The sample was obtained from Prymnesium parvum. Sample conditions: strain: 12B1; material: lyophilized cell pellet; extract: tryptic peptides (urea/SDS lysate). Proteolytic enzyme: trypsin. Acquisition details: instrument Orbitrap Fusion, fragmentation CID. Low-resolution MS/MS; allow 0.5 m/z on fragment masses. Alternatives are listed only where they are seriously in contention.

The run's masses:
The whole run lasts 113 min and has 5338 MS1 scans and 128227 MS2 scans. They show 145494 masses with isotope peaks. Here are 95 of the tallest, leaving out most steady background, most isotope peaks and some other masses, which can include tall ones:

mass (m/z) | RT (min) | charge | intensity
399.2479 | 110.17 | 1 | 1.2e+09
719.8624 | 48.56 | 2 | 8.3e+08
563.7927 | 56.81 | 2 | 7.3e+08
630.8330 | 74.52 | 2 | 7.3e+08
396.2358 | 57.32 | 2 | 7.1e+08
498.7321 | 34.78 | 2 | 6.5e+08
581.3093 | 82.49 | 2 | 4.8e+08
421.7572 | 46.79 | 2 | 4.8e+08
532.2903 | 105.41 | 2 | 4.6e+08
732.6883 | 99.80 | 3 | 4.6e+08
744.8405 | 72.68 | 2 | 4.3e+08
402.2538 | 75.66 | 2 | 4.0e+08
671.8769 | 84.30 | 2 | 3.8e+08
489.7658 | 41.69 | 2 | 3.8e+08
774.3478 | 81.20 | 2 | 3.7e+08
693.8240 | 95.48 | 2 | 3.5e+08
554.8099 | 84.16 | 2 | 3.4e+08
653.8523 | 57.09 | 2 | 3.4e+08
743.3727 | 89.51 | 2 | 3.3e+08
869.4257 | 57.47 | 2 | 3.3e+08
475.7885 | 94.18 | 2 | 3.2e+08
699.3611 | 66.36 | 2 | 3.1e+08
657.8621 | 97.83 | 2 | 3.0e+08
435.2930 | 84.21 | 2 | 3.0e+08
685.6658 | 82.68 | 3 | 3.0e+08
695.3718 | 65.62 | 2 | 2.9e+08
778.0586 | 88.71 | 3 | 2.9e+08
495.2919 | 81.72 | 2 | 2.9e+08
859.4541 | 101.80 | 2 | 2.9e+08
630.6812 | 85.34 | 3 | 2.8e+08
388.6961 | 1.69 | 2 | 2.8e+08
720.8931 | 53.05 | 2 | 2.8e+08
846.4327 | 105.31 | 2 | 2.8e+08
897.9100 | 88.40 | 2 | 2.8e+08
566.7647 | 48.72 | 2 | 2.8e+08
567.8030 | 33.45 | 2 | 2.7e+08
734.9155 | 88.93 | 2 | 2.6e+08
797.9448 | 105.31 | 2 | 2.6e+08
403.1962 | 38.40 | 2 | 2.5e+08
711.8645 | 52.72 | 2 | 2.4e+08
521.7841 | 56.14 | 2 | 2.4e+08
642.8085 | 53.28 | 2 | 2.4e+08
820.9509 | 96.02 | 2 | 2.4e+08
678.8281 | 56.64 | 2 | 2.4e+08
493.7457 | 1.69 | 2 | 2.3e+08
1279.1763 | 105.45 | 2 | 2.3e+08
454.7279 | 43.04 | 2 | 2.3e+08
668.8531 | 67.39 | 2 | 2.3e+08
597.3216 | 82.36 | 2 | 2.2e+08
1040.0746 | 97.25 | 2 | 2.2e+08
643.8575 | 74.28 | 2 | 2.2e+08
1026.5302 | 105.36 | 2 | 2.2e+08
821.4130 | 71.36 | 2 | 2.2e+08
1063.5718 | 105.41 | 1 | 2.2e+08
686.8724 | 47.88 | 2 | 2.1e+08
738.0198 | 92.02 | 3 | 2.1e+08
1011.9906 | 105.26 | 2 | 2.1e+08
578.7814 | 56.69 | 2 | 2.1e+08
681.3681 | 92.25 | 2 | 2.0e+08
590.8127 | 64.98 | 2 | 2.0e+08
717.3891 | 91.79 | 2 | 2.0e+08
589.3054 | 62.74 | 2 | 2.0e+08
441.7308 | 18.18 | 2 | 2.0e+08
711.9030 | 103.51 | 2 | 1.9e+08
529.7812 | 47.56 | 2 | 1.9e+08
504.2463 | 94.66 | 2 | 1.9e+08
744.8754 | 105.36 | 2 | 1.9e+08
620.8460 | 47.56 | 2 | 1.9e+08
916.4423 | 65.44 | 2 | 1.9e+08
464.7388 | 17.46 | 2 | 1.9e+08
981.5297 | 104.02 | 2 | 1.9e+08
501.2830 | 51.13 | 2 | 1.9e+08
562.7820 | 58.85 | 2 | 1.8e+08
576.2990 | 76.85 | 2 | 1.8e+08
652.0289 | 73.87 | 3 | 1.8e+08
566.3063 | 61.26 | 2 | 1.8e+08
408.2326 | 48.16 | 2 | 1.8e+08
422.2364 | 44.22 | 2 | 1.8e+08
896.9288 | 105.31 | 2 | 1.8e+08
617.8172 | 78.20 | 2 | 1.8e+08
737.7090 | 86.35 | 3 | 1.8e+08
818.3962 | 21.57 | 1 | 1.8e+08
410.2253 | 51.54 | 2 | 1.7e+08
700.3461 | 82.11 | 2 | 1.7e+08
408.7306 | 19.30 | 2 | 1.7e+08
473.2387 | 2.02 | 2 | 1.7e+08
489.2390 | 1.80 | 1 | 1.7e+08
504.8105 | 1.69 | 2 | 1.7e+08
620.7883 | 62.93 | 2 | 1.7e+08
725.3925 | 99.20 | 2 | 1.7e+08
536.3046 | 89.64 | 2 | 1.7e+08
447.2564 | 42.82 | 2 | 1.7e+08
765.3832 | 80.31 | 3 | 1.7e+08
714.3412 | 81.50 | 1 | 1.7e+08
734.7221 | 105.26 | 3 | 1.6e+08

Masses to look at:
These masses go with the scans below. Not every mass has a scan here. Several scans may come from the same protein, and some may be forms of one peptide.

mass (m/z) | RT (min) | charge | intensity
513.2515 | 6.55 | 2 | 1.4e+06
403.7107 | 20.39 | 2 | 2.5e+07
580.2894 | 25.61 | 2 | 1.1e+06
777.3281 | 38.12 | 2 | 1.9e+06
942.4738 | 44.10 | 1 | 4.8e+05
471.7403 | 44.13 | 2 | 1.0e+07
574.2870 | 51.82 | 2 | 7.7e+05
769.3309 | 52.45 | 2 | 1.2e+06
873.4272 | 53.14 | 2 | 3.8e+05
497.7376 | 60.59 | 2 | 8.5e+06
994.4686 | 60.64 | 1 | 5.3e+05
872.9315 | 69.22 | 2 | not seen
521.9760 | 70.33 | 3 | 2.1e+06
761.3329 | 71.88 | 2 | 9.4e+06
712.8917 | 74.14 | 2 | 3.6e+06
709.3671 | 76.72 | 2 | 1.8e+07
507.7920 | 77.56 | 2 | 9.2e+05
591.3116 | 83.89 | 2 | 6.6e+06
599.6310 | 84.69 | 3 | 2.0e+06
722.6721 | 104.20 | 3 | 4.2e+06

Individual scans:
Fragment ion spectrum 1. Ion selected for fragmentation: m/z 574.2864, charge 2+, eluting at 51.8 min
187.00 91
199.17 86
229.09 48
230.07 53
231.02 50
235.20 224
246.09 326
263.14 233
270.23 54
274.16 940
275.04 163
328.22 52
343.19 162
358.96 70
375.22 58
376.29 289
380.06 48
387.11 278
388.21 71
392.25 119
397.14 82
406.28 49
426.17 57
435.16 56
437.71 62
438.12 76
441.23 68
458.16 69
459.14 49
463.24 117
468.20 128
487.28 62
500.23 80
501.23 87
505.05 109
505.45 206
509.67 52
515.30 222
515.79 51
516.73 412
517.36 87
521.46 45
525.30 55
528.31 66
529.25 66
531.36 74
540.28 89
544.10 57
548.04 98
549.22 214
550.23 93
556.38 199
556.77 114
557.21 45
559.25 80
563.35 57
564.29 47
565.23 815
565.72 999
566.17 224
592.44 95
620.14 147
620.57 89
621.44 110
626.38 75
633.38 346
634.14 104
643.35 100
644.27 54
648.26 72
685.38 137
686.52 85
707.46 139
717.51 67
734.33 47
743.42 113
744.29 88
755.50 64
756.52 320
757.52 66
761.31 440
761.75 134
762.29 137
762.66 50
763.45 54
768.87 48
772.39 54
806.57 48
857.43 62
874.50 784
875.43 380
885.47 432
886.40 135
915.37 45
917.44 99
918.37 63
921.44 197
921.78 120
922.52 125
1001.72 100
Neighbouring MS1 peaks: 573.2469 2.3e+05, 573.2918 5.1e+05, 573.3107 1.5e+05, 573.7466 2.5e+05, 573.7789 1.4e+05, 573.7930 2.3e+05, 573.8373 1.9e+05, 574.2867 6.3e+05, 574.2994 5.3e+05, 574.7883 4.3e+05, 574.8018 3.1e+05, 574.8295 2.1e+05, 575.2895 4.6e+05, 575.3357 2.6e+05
Hits:
1. SWLQQETQK (0.99)
From: 3-hydroxy-3-methylglutaryl coenzyme A reductase (AB1Y20_021027, A0AB34JIG5)
Fragment assignments:
a2	246.09
b2	274.16
y3	376.29
b3	387.11
b3+i	388.21
y4	505.45
b4	515.30
p-H2O^2	565.72
b5-NH3	626.38
y5	633.38
b5	643.35
b5+i	644.27
y6-H2O	743.42
y6	761.31
b6	772.39
y7-NH3	857.43
y7	874.50
y7+i	875.43

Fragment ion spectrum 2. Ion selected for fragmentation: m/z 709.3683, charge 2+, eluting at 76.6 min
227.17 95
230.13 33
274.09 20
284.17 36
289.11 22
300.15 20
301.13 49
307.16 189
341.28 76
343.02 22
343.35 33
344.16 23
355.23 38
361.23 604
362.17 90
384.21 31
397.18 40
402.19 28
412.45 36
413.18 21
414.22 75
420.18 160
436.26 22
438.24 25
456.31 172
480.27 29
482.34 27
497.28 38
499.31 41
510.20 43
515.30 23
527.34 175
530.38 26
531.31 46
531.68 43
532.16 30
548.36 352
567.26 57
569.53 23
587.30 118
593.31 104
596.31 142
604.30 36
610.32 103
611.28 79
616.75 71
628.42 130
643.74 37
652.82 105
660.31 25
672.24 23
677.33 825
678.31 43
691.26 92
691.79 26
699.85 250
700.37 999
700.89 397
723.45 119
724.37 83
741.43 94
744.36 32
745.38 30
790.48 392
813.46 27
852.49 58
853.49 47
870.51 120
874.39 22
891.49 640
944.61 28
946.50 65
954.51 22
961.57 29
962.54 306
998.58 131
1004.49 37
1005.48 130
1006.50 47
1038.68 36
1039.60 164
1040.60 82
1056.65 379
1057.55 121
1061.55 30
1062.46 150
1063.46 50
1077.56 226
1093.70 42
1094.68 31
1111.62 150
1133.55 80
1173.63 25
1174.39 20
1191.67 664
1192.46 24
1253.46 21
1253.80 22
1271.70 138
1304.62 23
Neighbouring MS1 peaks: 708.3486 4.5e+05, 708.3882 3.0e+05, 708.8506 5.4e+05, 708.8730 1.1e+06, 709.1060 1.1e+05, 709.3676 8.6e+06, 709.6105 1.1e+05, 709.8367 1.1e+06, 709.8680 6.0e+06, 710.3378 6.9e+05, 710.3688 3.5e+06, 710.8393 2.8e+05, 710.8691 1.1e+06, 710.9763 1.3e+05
Hits:
1. ILNDATIEQLC(cam)K (0.99)
From: Delta-aminolevulinic acid dehydratase (AB1Y20_021214, A0AB34JJ04)
Fragment assignments:
b2	227.17
y2	307.16
b3	341.28
y3	420.18
b4-H2O	438.24
b4	456.31
a5	499.31
b5	527.34
y4-NH3	531.31
y4	548.36
y10-H2O^2	587.30
y10^2	596.31
b6-H2O	610.32
b6	628.42
y11^2	652.82
y5-NH3	660.31
y5	677.33
y5+i	678.31
p-H2O^2	700.37
b7-H2O	723.45
b7	741.43
y6	790.48
b8-H2O	852.49
b8	870.51
y7	891.49
y8-H2O	944.61
y8	962.54
b9	998.58
y9	1077.56
b10-H2O	1093.70
b10	1111.62
y10-H2O	1173.63
y10	1191.67
b11	1271.70
y11	1304.62

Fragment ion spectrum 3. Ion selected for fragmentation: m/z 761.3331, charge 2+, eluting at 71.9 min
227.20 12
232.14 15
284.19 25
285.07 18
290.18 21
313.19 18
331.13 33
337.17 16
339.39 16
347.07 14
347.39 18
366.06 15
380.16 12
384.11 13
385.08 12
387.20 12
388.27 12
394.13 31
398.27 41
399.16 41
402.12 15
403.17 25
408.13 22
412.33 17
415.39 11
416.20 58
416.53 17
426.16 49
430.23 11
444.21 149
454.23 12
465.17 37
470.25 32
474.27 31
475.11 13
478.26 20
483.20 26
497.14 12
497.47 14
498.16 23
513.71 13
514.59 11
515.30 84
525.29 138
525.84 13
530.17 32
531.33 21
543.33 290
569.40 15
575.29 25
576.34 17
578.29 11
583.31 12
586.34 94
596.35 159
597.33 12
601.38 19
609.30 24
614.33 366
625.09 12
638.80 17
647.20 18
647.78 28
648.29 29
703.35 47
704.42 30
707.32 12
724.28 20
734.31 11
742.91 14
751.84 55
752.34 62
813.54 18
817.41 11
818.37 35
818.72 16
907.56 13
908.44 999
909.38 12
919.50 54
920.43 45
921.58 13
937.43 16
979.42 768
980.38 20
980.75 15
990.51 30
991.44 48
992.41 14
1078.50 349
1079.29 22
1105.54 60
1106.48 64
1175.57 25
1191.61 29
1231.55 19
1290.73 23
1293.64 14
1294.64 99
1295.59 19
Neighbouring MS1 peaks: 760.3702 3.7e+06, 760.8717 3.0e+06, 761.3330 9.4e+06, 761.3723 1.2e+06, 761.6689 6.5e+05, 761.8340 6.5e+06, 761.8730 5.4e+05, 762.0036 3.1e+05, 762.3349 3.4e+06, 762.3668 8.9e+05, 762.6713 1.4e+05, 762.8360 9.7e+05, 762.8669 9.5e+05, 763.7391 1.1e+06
Hits:
1. AGSDIVAPSDMMDGR (0.99)
From: Delta-aminolevulinic acid dehydratase (AB1Y20_021214, A0AB34JJ04)
Fragment assignments:
b4	331.13
a5	416.20
b5-H2O	426.16
b5	444.21
a6	515.30
b6-H2O	525.29
b6	543.33
a7	586.34
b7-H2O or y11^2	596.35
y5	609.30
b7	614.33
y6	724.28
p-H2O^2	752.34
y8	908.44
y8+i	909.38
y9	979.42
y9+i	980.38
y10	1078.50
b12	1175.57
y11	1191.61

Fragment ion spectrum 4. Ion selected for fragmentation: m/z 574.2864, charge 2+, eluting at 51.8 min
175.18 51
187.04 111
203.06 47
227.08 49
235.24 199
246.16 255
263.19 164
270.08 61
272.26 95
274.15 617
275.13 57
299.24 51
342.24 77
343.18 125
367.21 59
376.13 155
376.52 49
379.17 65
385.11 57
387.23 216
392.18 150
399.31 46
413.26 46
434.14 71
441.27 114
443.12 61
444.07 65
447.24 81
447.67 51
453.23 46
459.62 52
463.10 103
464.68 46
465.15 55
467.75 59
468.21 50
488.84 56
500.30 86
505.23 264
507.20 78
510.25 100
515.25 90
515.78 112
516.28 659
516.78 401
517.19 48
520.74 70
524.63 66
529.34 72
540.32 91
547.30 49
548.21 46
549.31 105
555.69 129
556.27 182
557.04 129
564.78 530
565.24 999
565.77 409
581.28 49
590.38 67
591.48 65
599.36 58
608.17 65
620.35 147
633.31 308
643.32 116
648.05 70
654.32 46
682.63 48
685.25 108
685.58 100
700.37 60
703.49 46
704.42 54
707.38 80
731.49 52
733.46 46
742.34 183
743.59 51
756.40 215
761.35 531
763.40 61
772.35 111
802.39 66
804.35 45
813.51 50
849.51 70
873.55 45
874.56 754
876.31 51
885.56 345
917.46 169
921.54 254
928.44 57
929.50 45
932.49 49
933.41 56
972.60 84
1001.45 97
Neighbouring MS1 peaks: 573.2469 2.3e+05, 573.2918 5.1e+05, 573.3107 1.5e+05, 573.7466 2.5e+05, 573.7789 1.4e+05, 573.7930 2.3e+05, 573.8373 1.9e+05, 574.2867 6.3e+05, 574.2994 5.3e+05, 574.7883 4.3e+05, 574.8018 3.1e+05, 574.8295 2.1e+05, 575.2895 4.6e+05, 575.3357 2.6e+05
Same precursor as scan 1 and at about the same time. Shared peaks include that scan's b4, b5, b6, y3, y4, y5, y6 and y7.
Hits:
1. SWLQQETQK (0.99)
From: 3-hydroxy-3-methylglutaryl coenzyme A reductase (AB1Y20_021027, A0AB34JIG5)
Fragment assignments:
a2	246.16
b2	274.15
y2	275.13
y3	376.13
b3	387.23
y4	505.23
b4	515.25
p-H2O^2	565.24
y5	633.31
b5	643.32
y6	761.35
b6	772.35
y7	874.56
b8	1001.45

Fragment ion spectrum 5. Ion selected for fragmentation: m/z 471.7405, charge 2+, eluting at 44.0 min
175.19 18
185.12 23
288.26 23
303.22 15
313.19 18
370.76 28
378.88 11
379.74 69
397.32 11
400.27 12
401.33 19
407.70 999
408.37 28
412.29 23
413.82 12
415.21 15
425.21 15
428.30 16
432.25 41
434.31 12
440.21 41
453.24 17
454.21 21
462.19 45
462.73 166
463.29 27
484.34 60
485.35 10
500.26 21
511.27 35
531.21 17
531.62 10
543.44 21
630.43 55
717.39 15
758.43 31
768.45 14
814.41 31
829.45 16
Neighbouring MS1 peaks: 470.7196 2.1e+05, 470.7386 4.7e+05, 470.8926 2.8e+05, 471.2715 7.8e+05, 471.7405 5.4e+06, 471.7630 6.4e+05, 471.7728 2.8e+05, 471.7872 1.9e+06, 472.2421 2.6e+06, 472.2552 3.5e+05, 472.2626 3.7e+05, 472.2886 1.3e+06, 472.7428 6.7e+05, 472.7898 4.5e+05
Hits:
1. GAPWVEQR (0.99)
From: Delta-aminolevulinic acid dehydratase (AB1Y20_021214, A0AB34JJ04)
Fragment assignments:
y2	303.22
y6^2	407.70
b4	412.29
y3	432.25
p-H2O^2	462.73
b5	511.27
y6	814.41

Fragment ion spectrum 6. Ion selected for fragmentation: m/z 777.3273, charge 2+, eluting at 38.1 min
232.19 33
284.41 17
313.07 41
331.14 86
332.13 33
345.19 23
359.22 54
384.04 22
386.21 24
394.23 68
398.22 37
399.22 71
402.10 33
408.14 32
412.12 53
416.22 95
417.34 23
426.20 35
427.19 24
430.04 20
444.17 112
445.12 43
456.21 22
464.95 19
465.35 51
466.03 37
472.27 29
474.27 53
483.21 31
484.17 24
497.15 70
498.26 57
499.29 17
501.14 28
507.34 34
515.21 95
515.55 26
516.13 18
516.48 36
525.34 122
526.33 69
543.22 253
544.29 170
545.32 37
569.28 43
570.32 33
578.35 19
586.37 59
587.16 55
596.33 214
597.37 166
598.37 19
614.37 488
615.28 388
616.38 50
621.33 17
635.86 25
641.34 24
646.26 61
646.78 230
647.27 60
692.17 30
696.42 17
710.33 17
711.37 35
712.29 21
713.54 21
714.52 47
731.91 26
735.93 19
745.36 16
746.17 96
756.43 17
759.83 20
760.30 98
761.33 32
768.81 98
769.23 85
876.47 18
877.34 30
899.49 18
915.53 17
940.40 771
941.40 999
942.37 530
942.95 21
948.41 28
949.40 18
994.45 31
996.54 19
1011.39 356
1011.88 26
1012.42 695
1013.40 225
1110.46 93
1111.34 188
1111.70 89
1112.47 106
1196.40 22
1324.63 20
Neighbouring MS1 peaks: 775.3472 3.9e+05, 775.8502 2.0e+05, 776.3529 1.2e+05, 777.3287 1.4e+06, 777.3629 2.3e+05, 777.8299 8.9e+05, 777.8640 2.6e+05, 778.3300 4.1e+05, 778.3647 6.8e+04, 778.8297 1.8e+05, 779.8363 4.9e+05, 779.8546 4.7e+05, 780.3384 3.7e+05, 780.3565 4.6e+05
Compared with scan 3, this peptide measures about 31.99 Da heavier. Shared peaks include scan 3's b4, b5, b6 and b7. Shifted by that mass: scan 3's y5 to 641.34, y8 to 940.40, y9 to 1011.39, y10 to 1110.46.
Hits:
1. AGSDIVAPSDM(ox)M(ox)DGR (0.99)
From: Delta-aminolevulinic acid dehydratase (AB1Y20_021214, A0AB34JJ04)
Fragment assignments:
y2	232.19
b4-H2O	313.07
b4	331.14
a5	416.22
b5-H2O	426.20
b5	444.17
b5+i	445.12
a6	515.21
b6-H2O	525.34
b6	543.22
a7	586.37
b7-H2O	596.33
b7	614.37
y5	641.34
b8	711.37
b8+i	712.29
y8	940.40
y9-NH3	994.45
y9	1011.39
y10	1110.46

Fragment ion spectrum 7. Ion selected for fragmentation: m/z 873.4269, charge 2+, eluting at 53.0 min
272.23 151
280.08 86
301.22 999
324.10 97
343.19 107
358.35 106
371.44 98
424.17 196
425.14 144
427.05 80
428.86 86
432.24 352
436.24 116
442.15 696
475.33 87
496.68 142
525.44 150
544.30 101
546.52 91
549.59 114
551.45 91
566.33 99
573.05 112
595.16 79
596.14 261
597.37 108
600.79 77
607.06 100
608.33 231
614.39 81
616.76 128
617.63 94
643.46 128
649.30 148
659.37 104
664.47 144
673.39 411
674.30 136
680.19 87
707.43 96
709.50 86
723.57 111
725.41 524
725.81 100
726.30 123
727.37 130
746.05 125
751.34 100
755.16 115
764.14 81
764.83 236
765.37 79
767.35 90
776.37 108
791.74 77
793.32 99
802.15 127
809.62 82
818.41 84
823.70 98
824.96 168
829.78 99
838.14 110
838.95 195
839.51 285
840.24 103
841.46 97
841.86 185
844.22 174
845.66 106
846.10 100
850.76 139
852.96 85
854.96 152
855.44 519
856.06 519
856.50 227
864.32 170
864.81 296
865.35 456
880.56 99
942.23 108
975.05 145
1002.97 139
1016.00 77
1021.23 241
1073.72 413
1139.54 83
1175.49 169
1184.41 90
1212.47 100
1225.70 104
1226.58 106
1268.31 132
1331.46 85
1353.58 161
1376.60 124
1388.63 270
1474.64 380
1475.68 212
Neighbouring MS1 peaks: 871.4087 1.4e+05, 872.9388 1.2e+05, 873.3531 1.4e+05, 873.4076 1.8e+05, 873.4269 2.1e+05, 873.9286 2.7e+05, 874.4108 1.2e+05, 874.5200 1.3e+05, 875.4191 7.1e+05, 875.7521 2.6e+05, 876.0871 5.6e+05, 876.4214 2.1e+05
Hits:
1. SNRGEEAYNPSGIVPR (0.99)
From: Delta-aminolevulinic acid dehydratase (AB1Y20_021214, A0AB34JJ04)
Fragment assignments:
y2	272.23
b3	358.35
b5	544.30
b6	673.39
b6+i	674.30
y7-H2O	707.43
y7	725.41
b7-NH3	727.37
y8	839.51
p-H2O^2	864.32
p-NH3^2	865.35
b9	1021.23
y10	1073.72
y12	1331.46
y13	1388.63
b14	1474.64
b14+i	1475.68

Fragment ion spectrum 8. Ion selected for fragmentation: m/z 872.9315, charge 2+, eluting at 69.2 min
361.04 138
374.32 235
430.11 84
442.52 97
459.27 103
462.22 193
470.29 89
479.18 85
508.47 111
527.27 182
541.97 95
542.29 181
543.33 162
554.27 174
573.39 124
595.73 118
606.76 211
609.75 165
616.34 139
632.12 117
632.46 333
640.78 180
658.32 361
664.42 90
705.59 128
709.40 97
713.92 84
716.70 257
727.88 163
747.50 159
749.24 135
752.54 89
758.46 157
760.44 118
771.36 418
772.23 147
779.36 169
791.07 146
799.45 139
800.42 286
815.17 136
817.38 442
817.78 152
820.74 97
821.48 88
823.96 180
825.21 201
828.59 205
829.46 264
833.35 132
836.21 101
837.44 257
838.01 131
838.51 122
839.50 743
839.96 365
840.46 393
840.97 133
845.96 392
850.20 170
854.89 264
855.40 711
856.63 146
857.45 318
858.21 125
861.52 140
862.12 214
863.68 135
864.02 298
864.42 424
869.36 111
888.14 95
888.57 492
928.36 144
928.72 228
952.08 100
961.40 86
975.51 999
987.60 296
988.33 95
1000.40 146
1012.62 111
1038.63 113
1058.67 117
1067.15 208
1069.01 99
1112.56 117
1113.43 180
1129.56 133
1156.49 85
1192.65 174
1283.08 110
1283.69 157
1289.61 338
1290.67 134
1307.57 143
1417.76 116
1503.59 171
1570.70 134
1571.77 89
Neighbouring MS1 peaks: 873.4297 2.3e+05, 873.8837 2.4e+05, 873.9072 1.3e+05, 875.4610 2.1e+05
Hits:
1. IQDVC(cam)AAVAGQGITEGR (0.99)
From: Replication protein A C-terminal domain-containing protein (AB1Y20_019355, A0AB34JUT8)
Fragment assignments:
y4	462.22
b5	616.34
y6	632.46
y15^2	752.54
b7	758.46
y7	760.44
y8	817.38
b8-H2O	839.50
b8	857.45
p-H2O^2	864.42
y9	888.57
b9	928.72
y10	987.60
y11	1058.67
b11	1113.43
y12	1129.56
b13	1283.69
y13	1289.61
y13+i	1290.67
b16	1570.70
b16+i	1571.77

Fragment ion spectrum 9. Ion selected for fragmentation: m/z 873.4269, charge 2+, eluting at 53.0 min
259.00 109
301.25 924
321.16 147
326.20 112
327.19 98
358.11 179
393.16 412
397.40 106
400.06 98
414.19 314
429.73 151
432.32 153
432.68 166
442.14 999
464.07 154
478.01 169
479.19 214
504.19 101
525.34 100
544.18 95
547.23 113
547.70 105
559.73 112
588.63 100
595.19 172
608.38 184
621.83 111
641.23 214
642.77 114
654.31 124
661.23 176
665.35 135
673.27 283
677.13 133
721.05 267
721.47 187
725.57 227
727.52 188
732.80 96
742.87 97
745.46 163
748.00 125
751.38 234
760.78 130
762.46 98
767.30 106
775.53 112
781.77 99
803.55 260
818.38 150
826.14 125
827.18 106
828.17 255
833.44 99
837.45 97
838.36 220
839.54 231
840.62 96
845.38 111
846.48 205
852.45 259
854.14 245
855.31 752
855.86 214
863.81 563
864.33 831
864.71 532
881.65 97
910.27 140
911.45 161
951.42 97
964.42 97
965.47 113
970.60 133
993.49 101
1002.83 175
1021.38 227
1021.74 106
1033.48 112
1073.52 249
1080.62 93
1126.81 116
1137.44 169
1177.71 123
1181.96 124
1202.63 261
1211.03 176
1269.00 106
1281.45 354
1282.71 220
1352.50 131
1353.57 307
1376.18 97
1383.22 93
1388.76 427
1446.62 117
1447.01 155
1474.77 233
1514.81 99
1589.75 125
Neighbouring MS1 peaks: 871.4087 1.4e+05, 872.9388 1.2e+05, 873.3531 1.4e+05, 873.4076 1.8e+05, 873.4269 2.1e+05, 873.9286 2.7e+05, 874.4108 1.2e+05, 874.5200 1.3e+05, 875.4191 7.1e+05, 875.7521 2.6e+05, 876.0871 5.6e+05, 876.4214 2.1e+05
Same precursor as scan 7 and at about the same time. Shared peaks include that scan's b5, b6, b9, b14, y7, y8, y10 and y13.
Hits:
1. SNRGEEAYNPSGIVPR (0.99)
From: Delta-aminolevulinic acid dehydratase (AB1Y20_021214, A0AB34JJ04)
Fragment assignments:
b3	358.11
b5	544.18
b6	673.27
y7	725.57
y8	839.54
y8+i	840.62
p-H2O^2	864.33
b9	1021.38
y10	1073.52
y11	1202.63
y13	1388.76
b14	1474.77

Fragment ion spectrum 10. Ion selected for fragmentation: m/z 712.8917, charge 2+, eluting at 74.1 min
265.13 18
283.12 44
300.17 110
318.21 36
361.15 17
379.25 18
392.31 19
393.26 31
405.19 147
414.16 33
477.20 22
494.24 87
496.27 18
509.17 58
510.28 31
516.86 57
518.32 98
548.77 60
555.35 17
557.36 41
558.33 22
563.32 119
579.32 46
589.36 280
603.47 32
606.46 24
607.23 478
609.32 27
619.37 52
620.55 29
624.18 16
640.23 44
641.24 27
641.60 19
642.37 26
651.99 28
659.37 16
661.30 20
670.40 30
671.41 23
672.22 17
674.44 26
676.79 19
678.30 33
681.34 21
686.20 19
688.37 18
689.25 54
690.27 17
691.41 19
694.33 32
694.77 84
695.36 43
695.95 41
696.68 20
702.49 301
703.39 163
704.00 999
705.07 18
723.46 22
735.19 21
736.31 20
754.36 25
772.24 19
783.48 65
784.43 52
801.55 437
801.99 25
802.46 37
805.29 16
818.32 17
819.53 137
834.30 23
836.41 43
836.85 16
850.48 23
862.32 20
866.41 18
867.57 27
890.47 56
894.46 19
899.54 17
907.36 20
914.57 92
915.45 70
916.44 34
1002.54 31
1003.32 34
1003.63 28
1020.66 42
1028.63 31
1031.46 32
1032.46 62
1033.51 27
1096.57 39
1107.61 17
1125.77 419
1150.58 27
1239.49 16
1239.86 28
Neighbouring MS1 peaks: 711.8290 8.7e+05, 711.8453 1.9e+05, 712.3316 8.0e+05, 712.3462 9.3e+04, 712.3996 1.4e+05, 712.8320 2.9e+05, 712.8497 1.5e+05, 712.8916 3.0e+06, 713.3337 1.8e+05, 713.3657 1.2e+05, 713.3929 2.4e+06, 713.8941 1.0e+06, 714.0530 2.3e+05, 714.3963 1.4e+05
Hits:
1. QGNPNIVIALSGNK (0.99)
From: Uncharacterized protein (AB1Y20_016483, A0AB34I8R4)
Fragment assignments:
b3-NH3	283.12
b3	300.17
y3	318.21
y4	405.19
b5-NH3	494.24
y5	518.32
y11^2	563.32
y6	589.36
b6-NH3	607.23
y7	702.49
y7+i	703.39
p-H2O^2	704.00
b7	723.46
y8-H2O	783.48
y8	801.55
b8-NH3	819.53
b8	836.41
b9-NH3	890.47
y9	914.57
b10-H2O	1002.54
b10	1020.66
y10	1028.63
y11	1125.77

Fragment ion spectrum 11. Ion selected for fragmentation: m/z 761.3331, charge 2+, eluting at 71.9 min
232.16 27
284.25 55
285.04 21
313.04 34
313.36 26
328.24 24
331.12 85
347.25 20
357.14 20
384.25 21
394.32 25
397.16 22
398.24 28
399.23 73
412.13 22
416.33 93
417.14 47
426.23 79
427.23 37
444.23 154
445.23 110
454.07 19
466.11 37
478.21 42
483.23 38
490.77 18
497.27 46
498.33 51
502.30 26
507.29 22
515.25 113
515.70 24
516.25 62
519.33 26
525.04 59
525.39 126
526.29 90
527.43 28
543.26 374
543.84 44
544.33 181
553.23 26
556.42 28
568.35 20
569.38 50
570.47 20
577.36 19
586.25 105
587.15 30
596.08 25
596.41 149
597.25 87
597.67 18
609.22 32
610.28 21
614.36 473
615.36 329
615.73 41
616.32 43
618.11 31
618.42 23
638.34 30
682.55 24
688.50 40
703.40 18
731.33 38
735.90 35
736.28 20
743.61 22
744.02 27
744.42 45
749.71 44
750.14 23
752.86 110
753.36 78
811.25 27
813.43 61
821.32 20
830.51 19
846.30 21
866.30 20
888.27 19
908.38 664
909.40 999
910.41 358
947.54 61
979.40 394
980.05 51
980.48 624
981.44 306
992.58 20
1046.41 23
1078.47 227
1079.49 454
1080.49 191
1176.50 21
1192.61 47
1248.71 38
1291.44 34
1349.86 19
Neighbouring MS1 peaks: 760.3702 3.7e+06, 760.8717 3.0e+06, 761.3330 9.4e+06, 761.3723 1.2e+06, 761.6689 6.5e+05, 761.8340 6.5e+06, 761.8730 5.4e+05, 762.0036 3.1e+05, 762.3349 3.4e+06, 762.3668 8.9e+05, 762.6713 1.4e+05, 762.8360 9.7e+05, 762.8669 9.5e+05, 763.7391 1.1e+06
Same precursor as scan 3 and at about the same time. Shared peaks include scan 3's b4, b5, b6, b7, y5, y8, y9 and y10.
Hits:
1. AGSDIVAPSDMMDGR (0.99)
From: Delta-aminolevulinic acid dehydratase (AB1Y20_021214, A0AB34JJ04)
Fragment assignments:
y2	232.16
b4-H2O	313.04
b4	331.12
y3	347.25
a5	416.33
b5-H2O	426.23
b5	444.23
y4	478.21
a6	515.25
b6-H2O	525.39
b6	543.26
a7	586.25
y11^2 or b7-H2O	596.41
y5	609.22
b7	614.36
y7	811.25
y8	908.38
y9	979.40
y10	1078.47

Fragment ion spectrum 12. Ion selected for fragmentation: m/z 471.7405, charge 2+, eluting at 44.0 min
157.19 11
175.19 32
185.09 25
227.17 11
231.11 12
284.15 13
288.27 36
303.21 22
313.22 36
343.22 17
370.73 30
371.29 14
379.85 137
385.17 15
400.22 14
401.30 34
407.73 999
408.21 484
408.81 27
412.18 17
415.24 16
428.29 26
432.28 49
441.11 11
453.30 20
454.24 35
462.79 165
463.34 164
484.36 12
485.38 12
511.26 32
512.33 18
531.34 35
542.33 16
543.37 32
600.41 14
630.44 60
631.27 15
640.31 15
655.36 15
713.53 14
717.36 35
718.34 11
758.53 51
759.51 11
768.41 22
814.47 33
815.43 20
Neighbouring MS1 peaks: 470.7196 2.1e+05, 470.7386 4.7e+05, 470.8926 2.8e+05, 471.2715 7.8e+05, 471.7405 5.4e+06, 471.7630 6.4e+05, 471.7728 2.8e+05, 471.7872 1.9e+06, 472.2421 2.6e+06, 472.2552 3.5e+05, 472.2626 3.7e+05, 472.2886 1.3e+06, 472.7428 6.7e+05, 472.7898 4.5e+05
Same precursor as scan 5 and at about the same time. Shared peaks include that scan's b5, y2, y3, y6 and y6^2.
Hits:
1. GAPWVEQR (0.99)
From: Delta-aminolevulinic acid dehydratase (AB1Y20_021214, A0AB34JJ04)
Fragment assignments:
y1	175.19
y2	303.21
y6^2	407.73
y3	432.28
p-H2O^2	462.79
b5	511.26
y4	531.34
y5	717.36
y5+i	718.34
b7	768.41
y6	814.47
y6+i	815.43

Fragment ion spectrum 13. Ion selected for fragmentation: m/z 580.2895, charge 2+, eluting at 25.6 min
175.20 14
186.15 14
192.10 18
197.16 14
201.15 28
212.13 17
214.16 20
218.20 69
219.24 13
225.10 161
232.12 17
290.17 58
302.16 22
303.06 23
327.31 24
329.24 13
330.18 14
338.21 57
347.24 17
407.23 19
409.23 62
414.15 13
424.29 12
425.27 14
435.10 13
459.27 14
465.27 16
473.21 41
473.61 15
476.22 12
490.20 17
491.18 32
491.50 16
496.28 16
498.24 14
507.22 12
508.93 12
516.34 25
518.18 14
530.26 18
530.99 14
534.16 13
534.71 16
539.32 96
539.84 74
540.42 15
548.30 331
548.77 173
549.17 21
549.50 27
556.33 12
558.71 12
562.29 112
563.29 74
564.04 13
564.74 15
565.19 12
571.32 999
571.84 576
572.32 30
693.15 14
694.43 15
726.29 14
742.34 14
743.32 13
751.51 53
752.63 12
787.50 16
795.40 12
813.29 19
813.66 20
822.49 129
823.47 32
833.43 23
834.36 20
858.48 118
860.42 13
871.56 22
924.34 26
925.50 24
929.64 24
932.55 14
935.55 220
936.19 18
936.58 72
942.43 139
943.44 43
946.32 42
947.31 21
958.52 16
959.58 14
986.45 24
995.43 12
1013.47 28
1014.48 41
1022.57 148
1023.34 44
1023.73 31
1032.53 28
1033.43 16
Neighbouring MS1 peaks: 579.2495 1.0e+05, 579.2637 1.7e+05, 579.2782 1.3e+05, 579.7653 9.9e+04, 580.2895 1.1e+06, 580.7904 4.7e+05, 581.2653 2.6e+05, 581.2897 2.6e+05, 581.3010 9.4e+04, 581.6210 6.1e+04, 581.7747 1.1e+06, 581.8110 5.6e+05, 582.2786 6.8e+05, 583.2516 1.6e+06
Hits:
1. HSLASM(ox)VAEAK (0.99)
From: Delta-aminolevulinic acid dehydratase (AB1Y20_021214, A0AB34JJ04)
Fragment assignments:
y2-NH3	201.15
y2	218.20
b2	225.10
b3	338.21
b4	409.23
p-H2O^2	571.32
y7	751.51
y7+i	752.63
y8	822.49
y8+i	823.47
y9	935.55
b9	942.43
b9+i	943.44
b10	1013.47
y10	1022.57

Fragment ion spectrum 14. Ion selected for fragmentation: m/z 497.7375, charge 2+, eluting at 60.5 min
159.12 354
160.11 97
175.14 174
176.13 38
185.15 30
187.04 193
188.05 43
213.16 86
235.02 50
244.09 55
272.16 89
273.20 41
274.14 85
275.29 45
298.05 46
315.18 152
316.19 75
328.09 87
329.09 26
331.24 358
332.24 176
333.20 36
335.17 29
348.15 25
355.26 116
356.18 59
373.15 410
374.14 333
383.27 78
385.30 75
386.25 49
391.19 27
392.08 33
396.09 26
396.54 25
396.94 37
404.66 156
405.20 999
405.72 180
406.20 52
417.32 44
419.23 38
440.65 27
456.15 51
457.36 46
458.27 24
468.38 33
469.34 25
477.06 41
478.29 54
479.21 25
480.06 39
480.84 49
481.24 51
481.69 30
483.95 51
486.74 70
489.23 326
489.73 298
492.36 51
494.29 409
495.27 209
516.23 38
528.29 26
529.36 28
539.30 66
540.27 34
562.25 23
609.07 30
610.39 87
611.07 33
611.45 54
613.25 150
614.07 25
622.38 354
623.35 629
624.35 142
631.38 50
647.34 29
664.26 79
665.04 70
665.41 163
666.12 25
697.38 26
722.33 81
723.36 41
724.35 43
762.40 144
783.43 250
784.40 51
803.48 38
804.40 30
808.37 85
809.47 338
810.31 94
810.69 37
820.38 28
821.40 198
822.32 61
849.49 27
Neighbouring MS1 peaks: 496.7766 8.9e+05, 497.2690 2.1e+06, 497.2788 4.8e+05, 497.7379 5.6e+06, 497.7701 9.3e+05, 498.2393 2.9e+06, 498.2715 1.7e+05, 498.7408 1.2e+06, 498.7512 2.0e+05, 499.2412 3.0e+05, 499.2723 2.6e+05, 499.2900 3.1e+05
Hits:
1. DAWQYGVR (0.99)
From: Delta-aminolevulinic acid dehydratase (AB1Y20_021214, A0AB34JJ04)
Fragment assignments:
y1	175.14
b2	187.04
y2	274.14
y3	331.24
b3-H2O	355.26
b3	373.15
y6^2	405.20
p-H2O^2	489.23
y4	494.29
y5	622.38
b5-NH3	647.34
b5	664.26
y6	808.37
b7	820.38

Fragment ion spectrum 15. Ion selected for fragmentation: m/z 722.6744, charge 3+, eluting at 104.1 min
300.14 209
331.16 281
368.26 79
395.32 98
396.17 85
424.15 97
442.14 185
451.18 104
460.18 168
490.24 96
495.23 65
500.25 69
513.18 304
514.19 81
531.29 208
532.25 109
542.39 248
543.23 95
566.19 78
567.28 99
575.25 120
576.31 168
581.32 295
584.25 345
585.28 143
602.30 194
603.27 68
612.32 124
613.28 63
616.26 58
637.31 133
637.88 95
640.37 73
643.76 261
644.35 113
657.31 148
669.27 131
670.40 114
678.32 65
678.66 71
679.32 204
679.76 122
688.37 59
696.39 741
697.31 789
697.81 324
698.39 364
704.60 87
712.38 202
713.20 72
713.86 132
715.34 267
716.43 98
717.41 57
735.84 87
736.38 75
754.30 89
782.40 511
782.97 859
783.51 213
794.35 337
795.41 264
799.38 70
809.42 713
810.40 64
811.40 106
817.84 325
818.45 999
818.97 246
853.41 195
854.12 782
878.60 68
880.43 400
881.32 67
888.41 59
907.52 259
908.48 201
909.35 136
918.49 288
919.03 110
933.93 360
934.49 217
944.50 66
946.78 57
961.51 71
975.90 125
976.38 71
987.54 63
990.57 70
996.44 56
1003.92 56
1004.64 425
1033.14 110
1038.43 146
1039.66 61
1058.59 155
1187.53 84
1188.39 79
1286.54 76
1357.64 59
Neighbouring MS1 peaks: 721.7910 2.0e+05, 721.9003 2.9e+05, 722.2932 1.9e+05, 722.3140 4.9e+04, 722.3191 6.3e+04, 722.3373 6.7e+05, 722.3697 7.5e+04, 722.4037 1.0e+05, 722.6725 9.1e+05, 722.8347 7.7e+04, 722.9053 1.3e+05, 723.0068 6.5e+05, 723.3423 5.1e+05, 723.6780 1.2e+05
Hits:
1. DALPDSIVC(cam)TDVALDPYSSK (0.90)
2. TGGDEAALGGANLMLHDFGYR as its M+1 isotope (0.05)
From: Delta-aminolevulinic acid dehydratase (AB1Y20_021214, A0AB34JJ04)
Fragment assignments for the leading candidate:
b3	300.14
y9^2	490.24
y5	581.32
b12^2	643.76
b13^2 or y6-NH3	679.32
y6	696.39
b7	712.38
b7+i	713.20
b14^2	735.84
y7	809.42
y7+i	810.40
b8	811.40
y8	880.43
y8+i	881.32
y17^2	933.93
y9-H2O	961.51
y18^2	990.57
b11	1187.53
b11+i	1188.39
b12	1286.54
b13	1357.64

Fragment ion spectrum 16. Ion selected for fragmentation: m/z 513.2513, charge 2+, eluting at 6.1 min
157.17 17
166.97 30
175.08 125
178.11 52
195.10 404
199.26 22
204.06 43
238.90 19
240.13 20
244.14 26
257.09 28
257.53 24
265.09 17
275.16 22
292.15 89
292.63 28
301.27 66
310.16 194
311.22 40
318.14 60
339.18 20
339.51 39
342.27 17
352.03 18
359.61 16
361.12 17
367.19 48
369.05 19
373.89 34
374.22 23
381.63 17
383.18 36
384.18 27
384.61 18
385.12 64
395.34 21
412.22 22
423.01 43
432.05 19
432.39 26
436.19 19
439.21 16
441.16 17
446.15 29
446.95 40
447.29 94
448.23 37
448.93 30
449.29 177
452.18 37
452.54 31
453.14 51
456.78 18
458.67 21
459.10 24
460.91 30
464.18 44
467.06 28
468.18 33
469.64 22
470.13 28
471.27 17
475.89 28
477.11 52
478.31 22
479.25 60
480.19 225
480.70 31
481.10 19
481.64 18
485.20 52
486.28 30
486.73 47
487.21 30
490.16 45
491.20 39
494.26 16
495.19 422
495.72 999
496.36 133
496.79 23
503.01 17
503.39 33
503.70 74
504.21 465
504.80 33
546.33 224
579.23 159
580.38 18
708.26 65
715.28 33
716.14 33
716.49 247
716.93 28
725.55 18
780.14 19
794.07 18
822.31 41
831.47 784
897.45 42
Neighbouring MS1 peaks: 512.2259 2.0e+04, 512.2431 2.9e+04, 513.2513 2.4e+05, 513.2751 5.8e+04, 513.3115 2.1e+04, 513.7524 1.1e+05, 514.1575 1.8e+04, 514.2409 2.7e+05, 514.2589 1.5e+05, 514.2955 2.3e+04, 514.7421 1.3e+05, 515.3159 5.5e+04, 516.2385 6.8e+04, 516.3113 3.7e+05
Hits:
1. GHDGIVENGK (0.99)
From: Delta-aminolevulinic acid dehydratase (AB1Y20_021214, A0AB34JJ04)
Fragment assignments:
b2	195.10
y2	204.06
b3-H2O	292.15
b3	310.16
y3	318.14
b4	367.19
y4	447.29
y4+i	448.23
b5	480.19
p-H2O^2	504.21
y5	546.33
b6	579.23
b6+i	580.38
b7	708.26
y7	716.49
b8	822.31
y8	831.47

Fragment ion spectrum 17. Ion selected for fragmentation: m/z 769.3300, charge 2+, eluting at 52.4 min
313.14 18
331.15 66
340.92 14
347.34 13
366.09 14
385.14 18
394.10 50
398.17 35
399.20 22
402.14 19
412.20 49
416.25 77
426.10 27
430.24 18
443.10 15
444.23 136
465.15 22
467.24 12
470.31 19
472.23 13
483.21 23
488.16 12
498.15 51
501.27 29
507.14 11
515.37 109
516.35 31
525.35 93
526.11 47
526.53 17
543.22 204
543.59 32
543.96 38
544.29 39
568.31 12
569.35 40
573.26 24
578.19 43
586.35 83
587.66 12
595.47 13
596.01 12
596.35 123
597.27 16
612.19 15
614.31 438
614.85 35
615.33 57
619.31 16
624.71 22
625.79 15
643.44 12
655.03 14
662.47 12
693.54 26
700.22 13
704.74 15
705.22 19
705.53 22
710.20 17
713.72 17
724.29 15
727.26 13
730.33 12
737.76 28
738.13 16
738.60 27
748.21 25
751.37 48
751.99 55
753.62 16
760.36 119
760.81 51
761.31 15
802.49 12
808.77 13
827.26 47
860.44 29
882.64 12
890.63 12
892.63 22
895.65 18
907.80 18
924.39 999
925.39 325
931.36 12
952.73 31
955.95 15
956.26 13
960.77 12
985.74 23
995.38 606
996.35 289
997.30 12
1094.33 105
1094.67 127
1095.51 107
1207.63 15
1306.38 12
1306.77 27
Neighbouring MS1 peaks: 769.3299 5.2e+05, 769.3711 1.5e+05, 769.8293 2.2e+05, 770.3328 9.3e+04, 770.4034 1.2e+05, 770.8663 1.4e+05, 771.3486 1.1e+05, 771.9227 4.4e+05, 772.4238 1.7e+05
Compared with scan 6, this peptide measures about 15.99 Da lighter. Shared peaks include scan 6's b4, b5, b6 and b7. Shifted by that mass: that scan's y8 to 924.39, y9 to 995.38, y10 to 1094.33.
Hits:
1. AGSDIVAPSDMM(ox)DGR (0.50)
2. AGSDIVAPSDM(ox)MDGR (0.50)
From: Delta-aminolevulinic acid dehydratase (AB1Y20_021214, A0AB34JJ04)
Fragment assignments for the leading candidate:
b4	331.15
a5	416.25
b5-H2O	426.10
b5	444.23
a6	515.37
b6-H2O	525.35
b6	543.22
a7	586.35
b7-H2O	596.35
b7-H2O+i	597.27
b7	614.31
p-H2O^2	760.36
y7	827.26
y8	924.39
y8+i	925.39
y9	995.38
y9+i	996.35
y10	1094.33

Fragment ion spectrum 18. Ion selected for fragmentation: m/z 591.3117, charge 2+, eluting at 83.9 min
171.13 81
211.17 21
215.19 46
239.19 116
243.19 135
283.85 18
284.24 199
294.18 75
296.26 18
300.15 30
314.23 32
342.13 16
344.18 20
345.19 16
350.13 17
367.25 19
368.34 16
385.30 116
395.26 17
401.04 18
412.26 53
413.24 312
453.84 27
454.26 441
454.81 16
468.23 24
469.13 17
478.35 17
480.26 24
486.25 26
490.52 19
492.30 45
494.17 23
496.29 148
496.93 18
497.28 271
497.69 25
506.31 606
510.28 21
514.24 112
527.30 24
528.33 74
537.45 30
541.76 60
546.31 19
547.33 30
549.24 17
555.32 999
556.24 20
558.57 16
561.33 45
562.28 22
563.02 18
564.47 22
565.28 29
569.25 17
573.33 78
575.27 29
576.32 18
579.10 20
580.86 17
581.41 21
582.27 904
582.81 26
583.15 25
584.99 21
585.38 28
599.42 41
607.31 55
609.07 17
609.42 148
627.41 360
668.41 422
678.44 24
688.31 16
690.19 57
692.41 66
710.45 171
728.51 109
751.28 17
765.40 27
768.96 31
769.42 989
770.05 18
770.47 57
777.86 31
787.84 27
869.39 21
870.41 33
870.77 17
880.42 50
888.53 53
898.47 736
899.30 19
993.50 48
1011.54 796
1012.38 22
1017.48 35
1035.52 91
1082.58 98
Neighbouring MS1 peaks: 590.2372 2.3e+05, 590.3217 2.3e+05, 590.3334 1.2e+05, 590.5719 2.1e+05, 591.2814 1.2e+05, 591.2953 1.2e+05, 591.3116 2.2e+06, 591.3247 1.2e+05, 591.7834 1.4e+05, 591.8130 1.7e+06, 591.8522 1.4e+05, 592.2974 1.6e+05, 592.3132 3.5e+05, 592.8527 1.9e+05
Hits:
1. VALETLTC(cam)FK (0.99)
From: Delta-aminolevulinic acid dehydratase (AB1Y20_021214, A0AB34JJ04)
Fragment assignments:
b2	171.13
b3	284.24
y2	294.18
a4 or y6^2	385.30
b4	413.24
y3	454.26
b5-H2O	496.29
y8-H2O^2 or b5-NH3	497.28
y8^2	506.31
b5	514.24
y9^2	541.76
y4	555.32
y4+i	556.24
p-H2O^2	582.27
a6	599.42
b6-H2O	609.42
b6	627.41
y5	668.41
b7-H2O	710.45
b7	728.51
y6	769.42
b8-H2O	870.41
y7-H2O	880.42
b8	888.53
y7	898.47
y7+i	899.30
y8-H2O	993.50
y8	1011.54
y8+i	1012.38
b9-H2O	1017.48
b9	1035.52
y9	1082.58

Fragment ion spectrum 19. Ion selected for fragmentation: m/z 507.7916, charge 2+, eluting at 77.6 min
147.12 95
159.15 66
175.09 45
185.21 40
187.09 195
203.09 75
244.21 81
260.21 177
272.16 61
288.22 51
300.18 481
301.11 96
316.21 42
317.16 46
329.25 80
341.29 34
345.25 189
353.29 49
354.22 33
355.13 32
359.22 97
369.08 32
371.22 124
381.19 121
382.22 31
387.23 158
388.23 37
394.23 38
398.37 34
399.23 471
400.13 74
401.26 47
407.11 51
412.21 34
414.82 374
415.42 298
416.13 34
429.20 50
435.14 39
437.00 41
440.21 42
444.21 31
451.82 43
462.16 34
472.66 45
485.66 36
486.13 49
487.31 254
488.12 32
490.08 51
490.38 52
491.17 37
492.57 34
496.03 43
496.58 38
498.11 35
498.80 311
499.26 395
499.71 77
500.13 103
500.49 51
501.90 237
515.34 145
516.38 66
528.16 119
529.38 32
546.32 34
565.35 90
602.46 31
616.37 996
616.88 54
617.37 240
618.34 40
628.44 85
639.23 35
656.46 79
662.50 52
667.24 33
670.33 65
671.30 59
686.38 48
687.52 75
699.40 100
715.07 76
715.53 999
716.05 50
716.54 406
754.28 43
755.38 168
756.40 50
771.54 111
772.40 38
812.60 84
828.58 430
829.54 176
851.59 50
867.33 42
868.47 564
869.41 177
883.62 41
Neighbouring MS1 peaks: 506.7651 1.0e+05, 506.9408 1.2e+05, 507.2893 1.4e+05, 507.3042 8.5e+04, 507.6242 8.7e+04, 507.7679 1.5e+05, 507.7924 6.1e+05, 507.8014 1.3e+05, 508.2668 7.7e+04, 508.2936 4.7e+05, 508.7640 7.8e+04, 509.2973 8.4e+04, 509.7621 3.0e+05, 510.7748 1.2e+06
Hits:
1. ADIVEQVLK (0.99)
From: 3-hydroxy-3-methylglutaryl coenzyme A reductase (AB1Y20_021027, A0AB34JIG5)
Fragment assignments:
y1	147.12
a2	159.15
b2	187.09
y4^2	244.21
y2	260.21
a3	272.16
b3	300.18
y3-H2O	341.29
y3	359.22
a4	371.22
b4-H2O	381.19
b4-H2O+i	382.22
b4	399.23
b4+i	400.13
y7^2	414.82
y4	487.31
y4+i	488.12
p-H2O^2	499.26
b5	528.16
y5	616.37
y6	715.53
b7	755.38
b7+i	756.40
y7	828.58
y7+i	829.54
b8	868.47
b8+i	869.41

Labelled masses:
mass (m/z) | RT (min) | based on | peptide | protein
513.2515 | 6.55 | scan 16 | GHDGIVENGK | Delta-aminolevulinic acid dehydratase (A0AB34JJ04)
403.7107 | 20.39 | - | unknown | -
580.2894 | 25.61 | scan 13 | HSLASM(ox)VAEAK | Delta-aminolevulinic acid dehydratase (A0AB34JJ04)
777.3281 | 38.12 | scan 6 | AGSDIVAPSDM(ox)M(ox)DGR | Delta-aminolevulinic acid dehydratase (A0AB34JJ04)
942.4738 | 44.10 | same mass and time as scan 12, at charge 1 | GAPWVEQR | Delta-aminolevulinic acid dehydratase (A0AB34JJ04)
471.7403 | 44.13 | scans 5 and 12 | GAPWVEQR | Delta-aminolevulinic acid dehydratase (A0AB34JJ04)
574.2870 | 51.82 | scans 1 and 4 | SWLQQETQK | 3-hydroxy-3-methylglutaryl coenzyme A reductase (A0AB34JIG5)
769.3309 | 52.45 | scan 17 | AGSDIVAPSDMM(ox)DGR (site uncertain) | Delta-aminolevulinic acid dehydratase (A0AB34JJ04)
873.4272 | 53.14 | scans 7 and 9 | SNRGEEAYNPSGIVPR | Delta-aminolevulinic acid dehydratase (A0AB34JJ04)
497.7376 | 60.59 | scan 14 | DAWQYGVR | Delta-aminolevulinic acid dehydratase (A0AB34JJ04)
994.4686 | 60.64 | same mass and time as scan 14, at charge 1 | DAWQYGVR | Delta-aminolevulinic acid dehydratase (A0AB34JJ04)
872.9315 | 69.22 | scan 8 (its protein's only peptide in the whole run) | IQDVC(cam)AAVAGQGITEGR | Replication protein A C-terminal domain-containing protein (A0AB34JUT8) (rests on one peptide)
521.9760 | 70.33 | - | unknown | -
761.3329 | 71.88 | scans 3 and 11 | AGSDIVAPSDMMDGR | Delta-aminolevulinic acid dehydratase (A0AB34JJ04)
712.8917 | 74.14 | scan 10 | QGNPNIVIALSGNK | Uncharacterized protein (A0AB34I8R4)
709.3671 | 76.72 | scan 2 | ILNDATIEQLC(cam)K | Delta-aminolevulinic acid dehydratase (A0AB34JJ04)
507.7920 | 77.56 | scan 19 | ADIVEQVLK | 3-hydroxy-3-methylglutaryl coenzyme A reductase (A0AB34JIG5)
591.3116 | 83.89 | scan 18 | VALETLTC(cam)FK | Delta-aminolevulinic acid dehydratase (A0AB34JJ04)
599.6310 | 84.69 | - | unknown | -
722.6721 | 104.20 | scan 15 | DALPDSIVC(cam)TDVALDPYSSK | Delta-aminolevulinic acid dehydratase (A0AB34JJ04)

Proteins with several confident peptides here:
- Scans 1, 4 and 19: 2 peptides of 3-hydroxy-3-methylglutaryl coenzyme A reductase (AB1Y20_021027, A0AB34JIG5). These scans cover residues 38-46 and 254-262 of its 430 residues.
- Scans 2, 3, 5, 6, 7, 9, 11, 12, 13, 14, 15, 16, 17 and 18: 9 peptides of Delta-aminolevulinic acid dehydratase (AB1Y20_021214, A0AB34JJ04). These scans cover residues 60-67, 117-135, 149-164, 171-212, 220-234 and 357-366 of its 392 residues.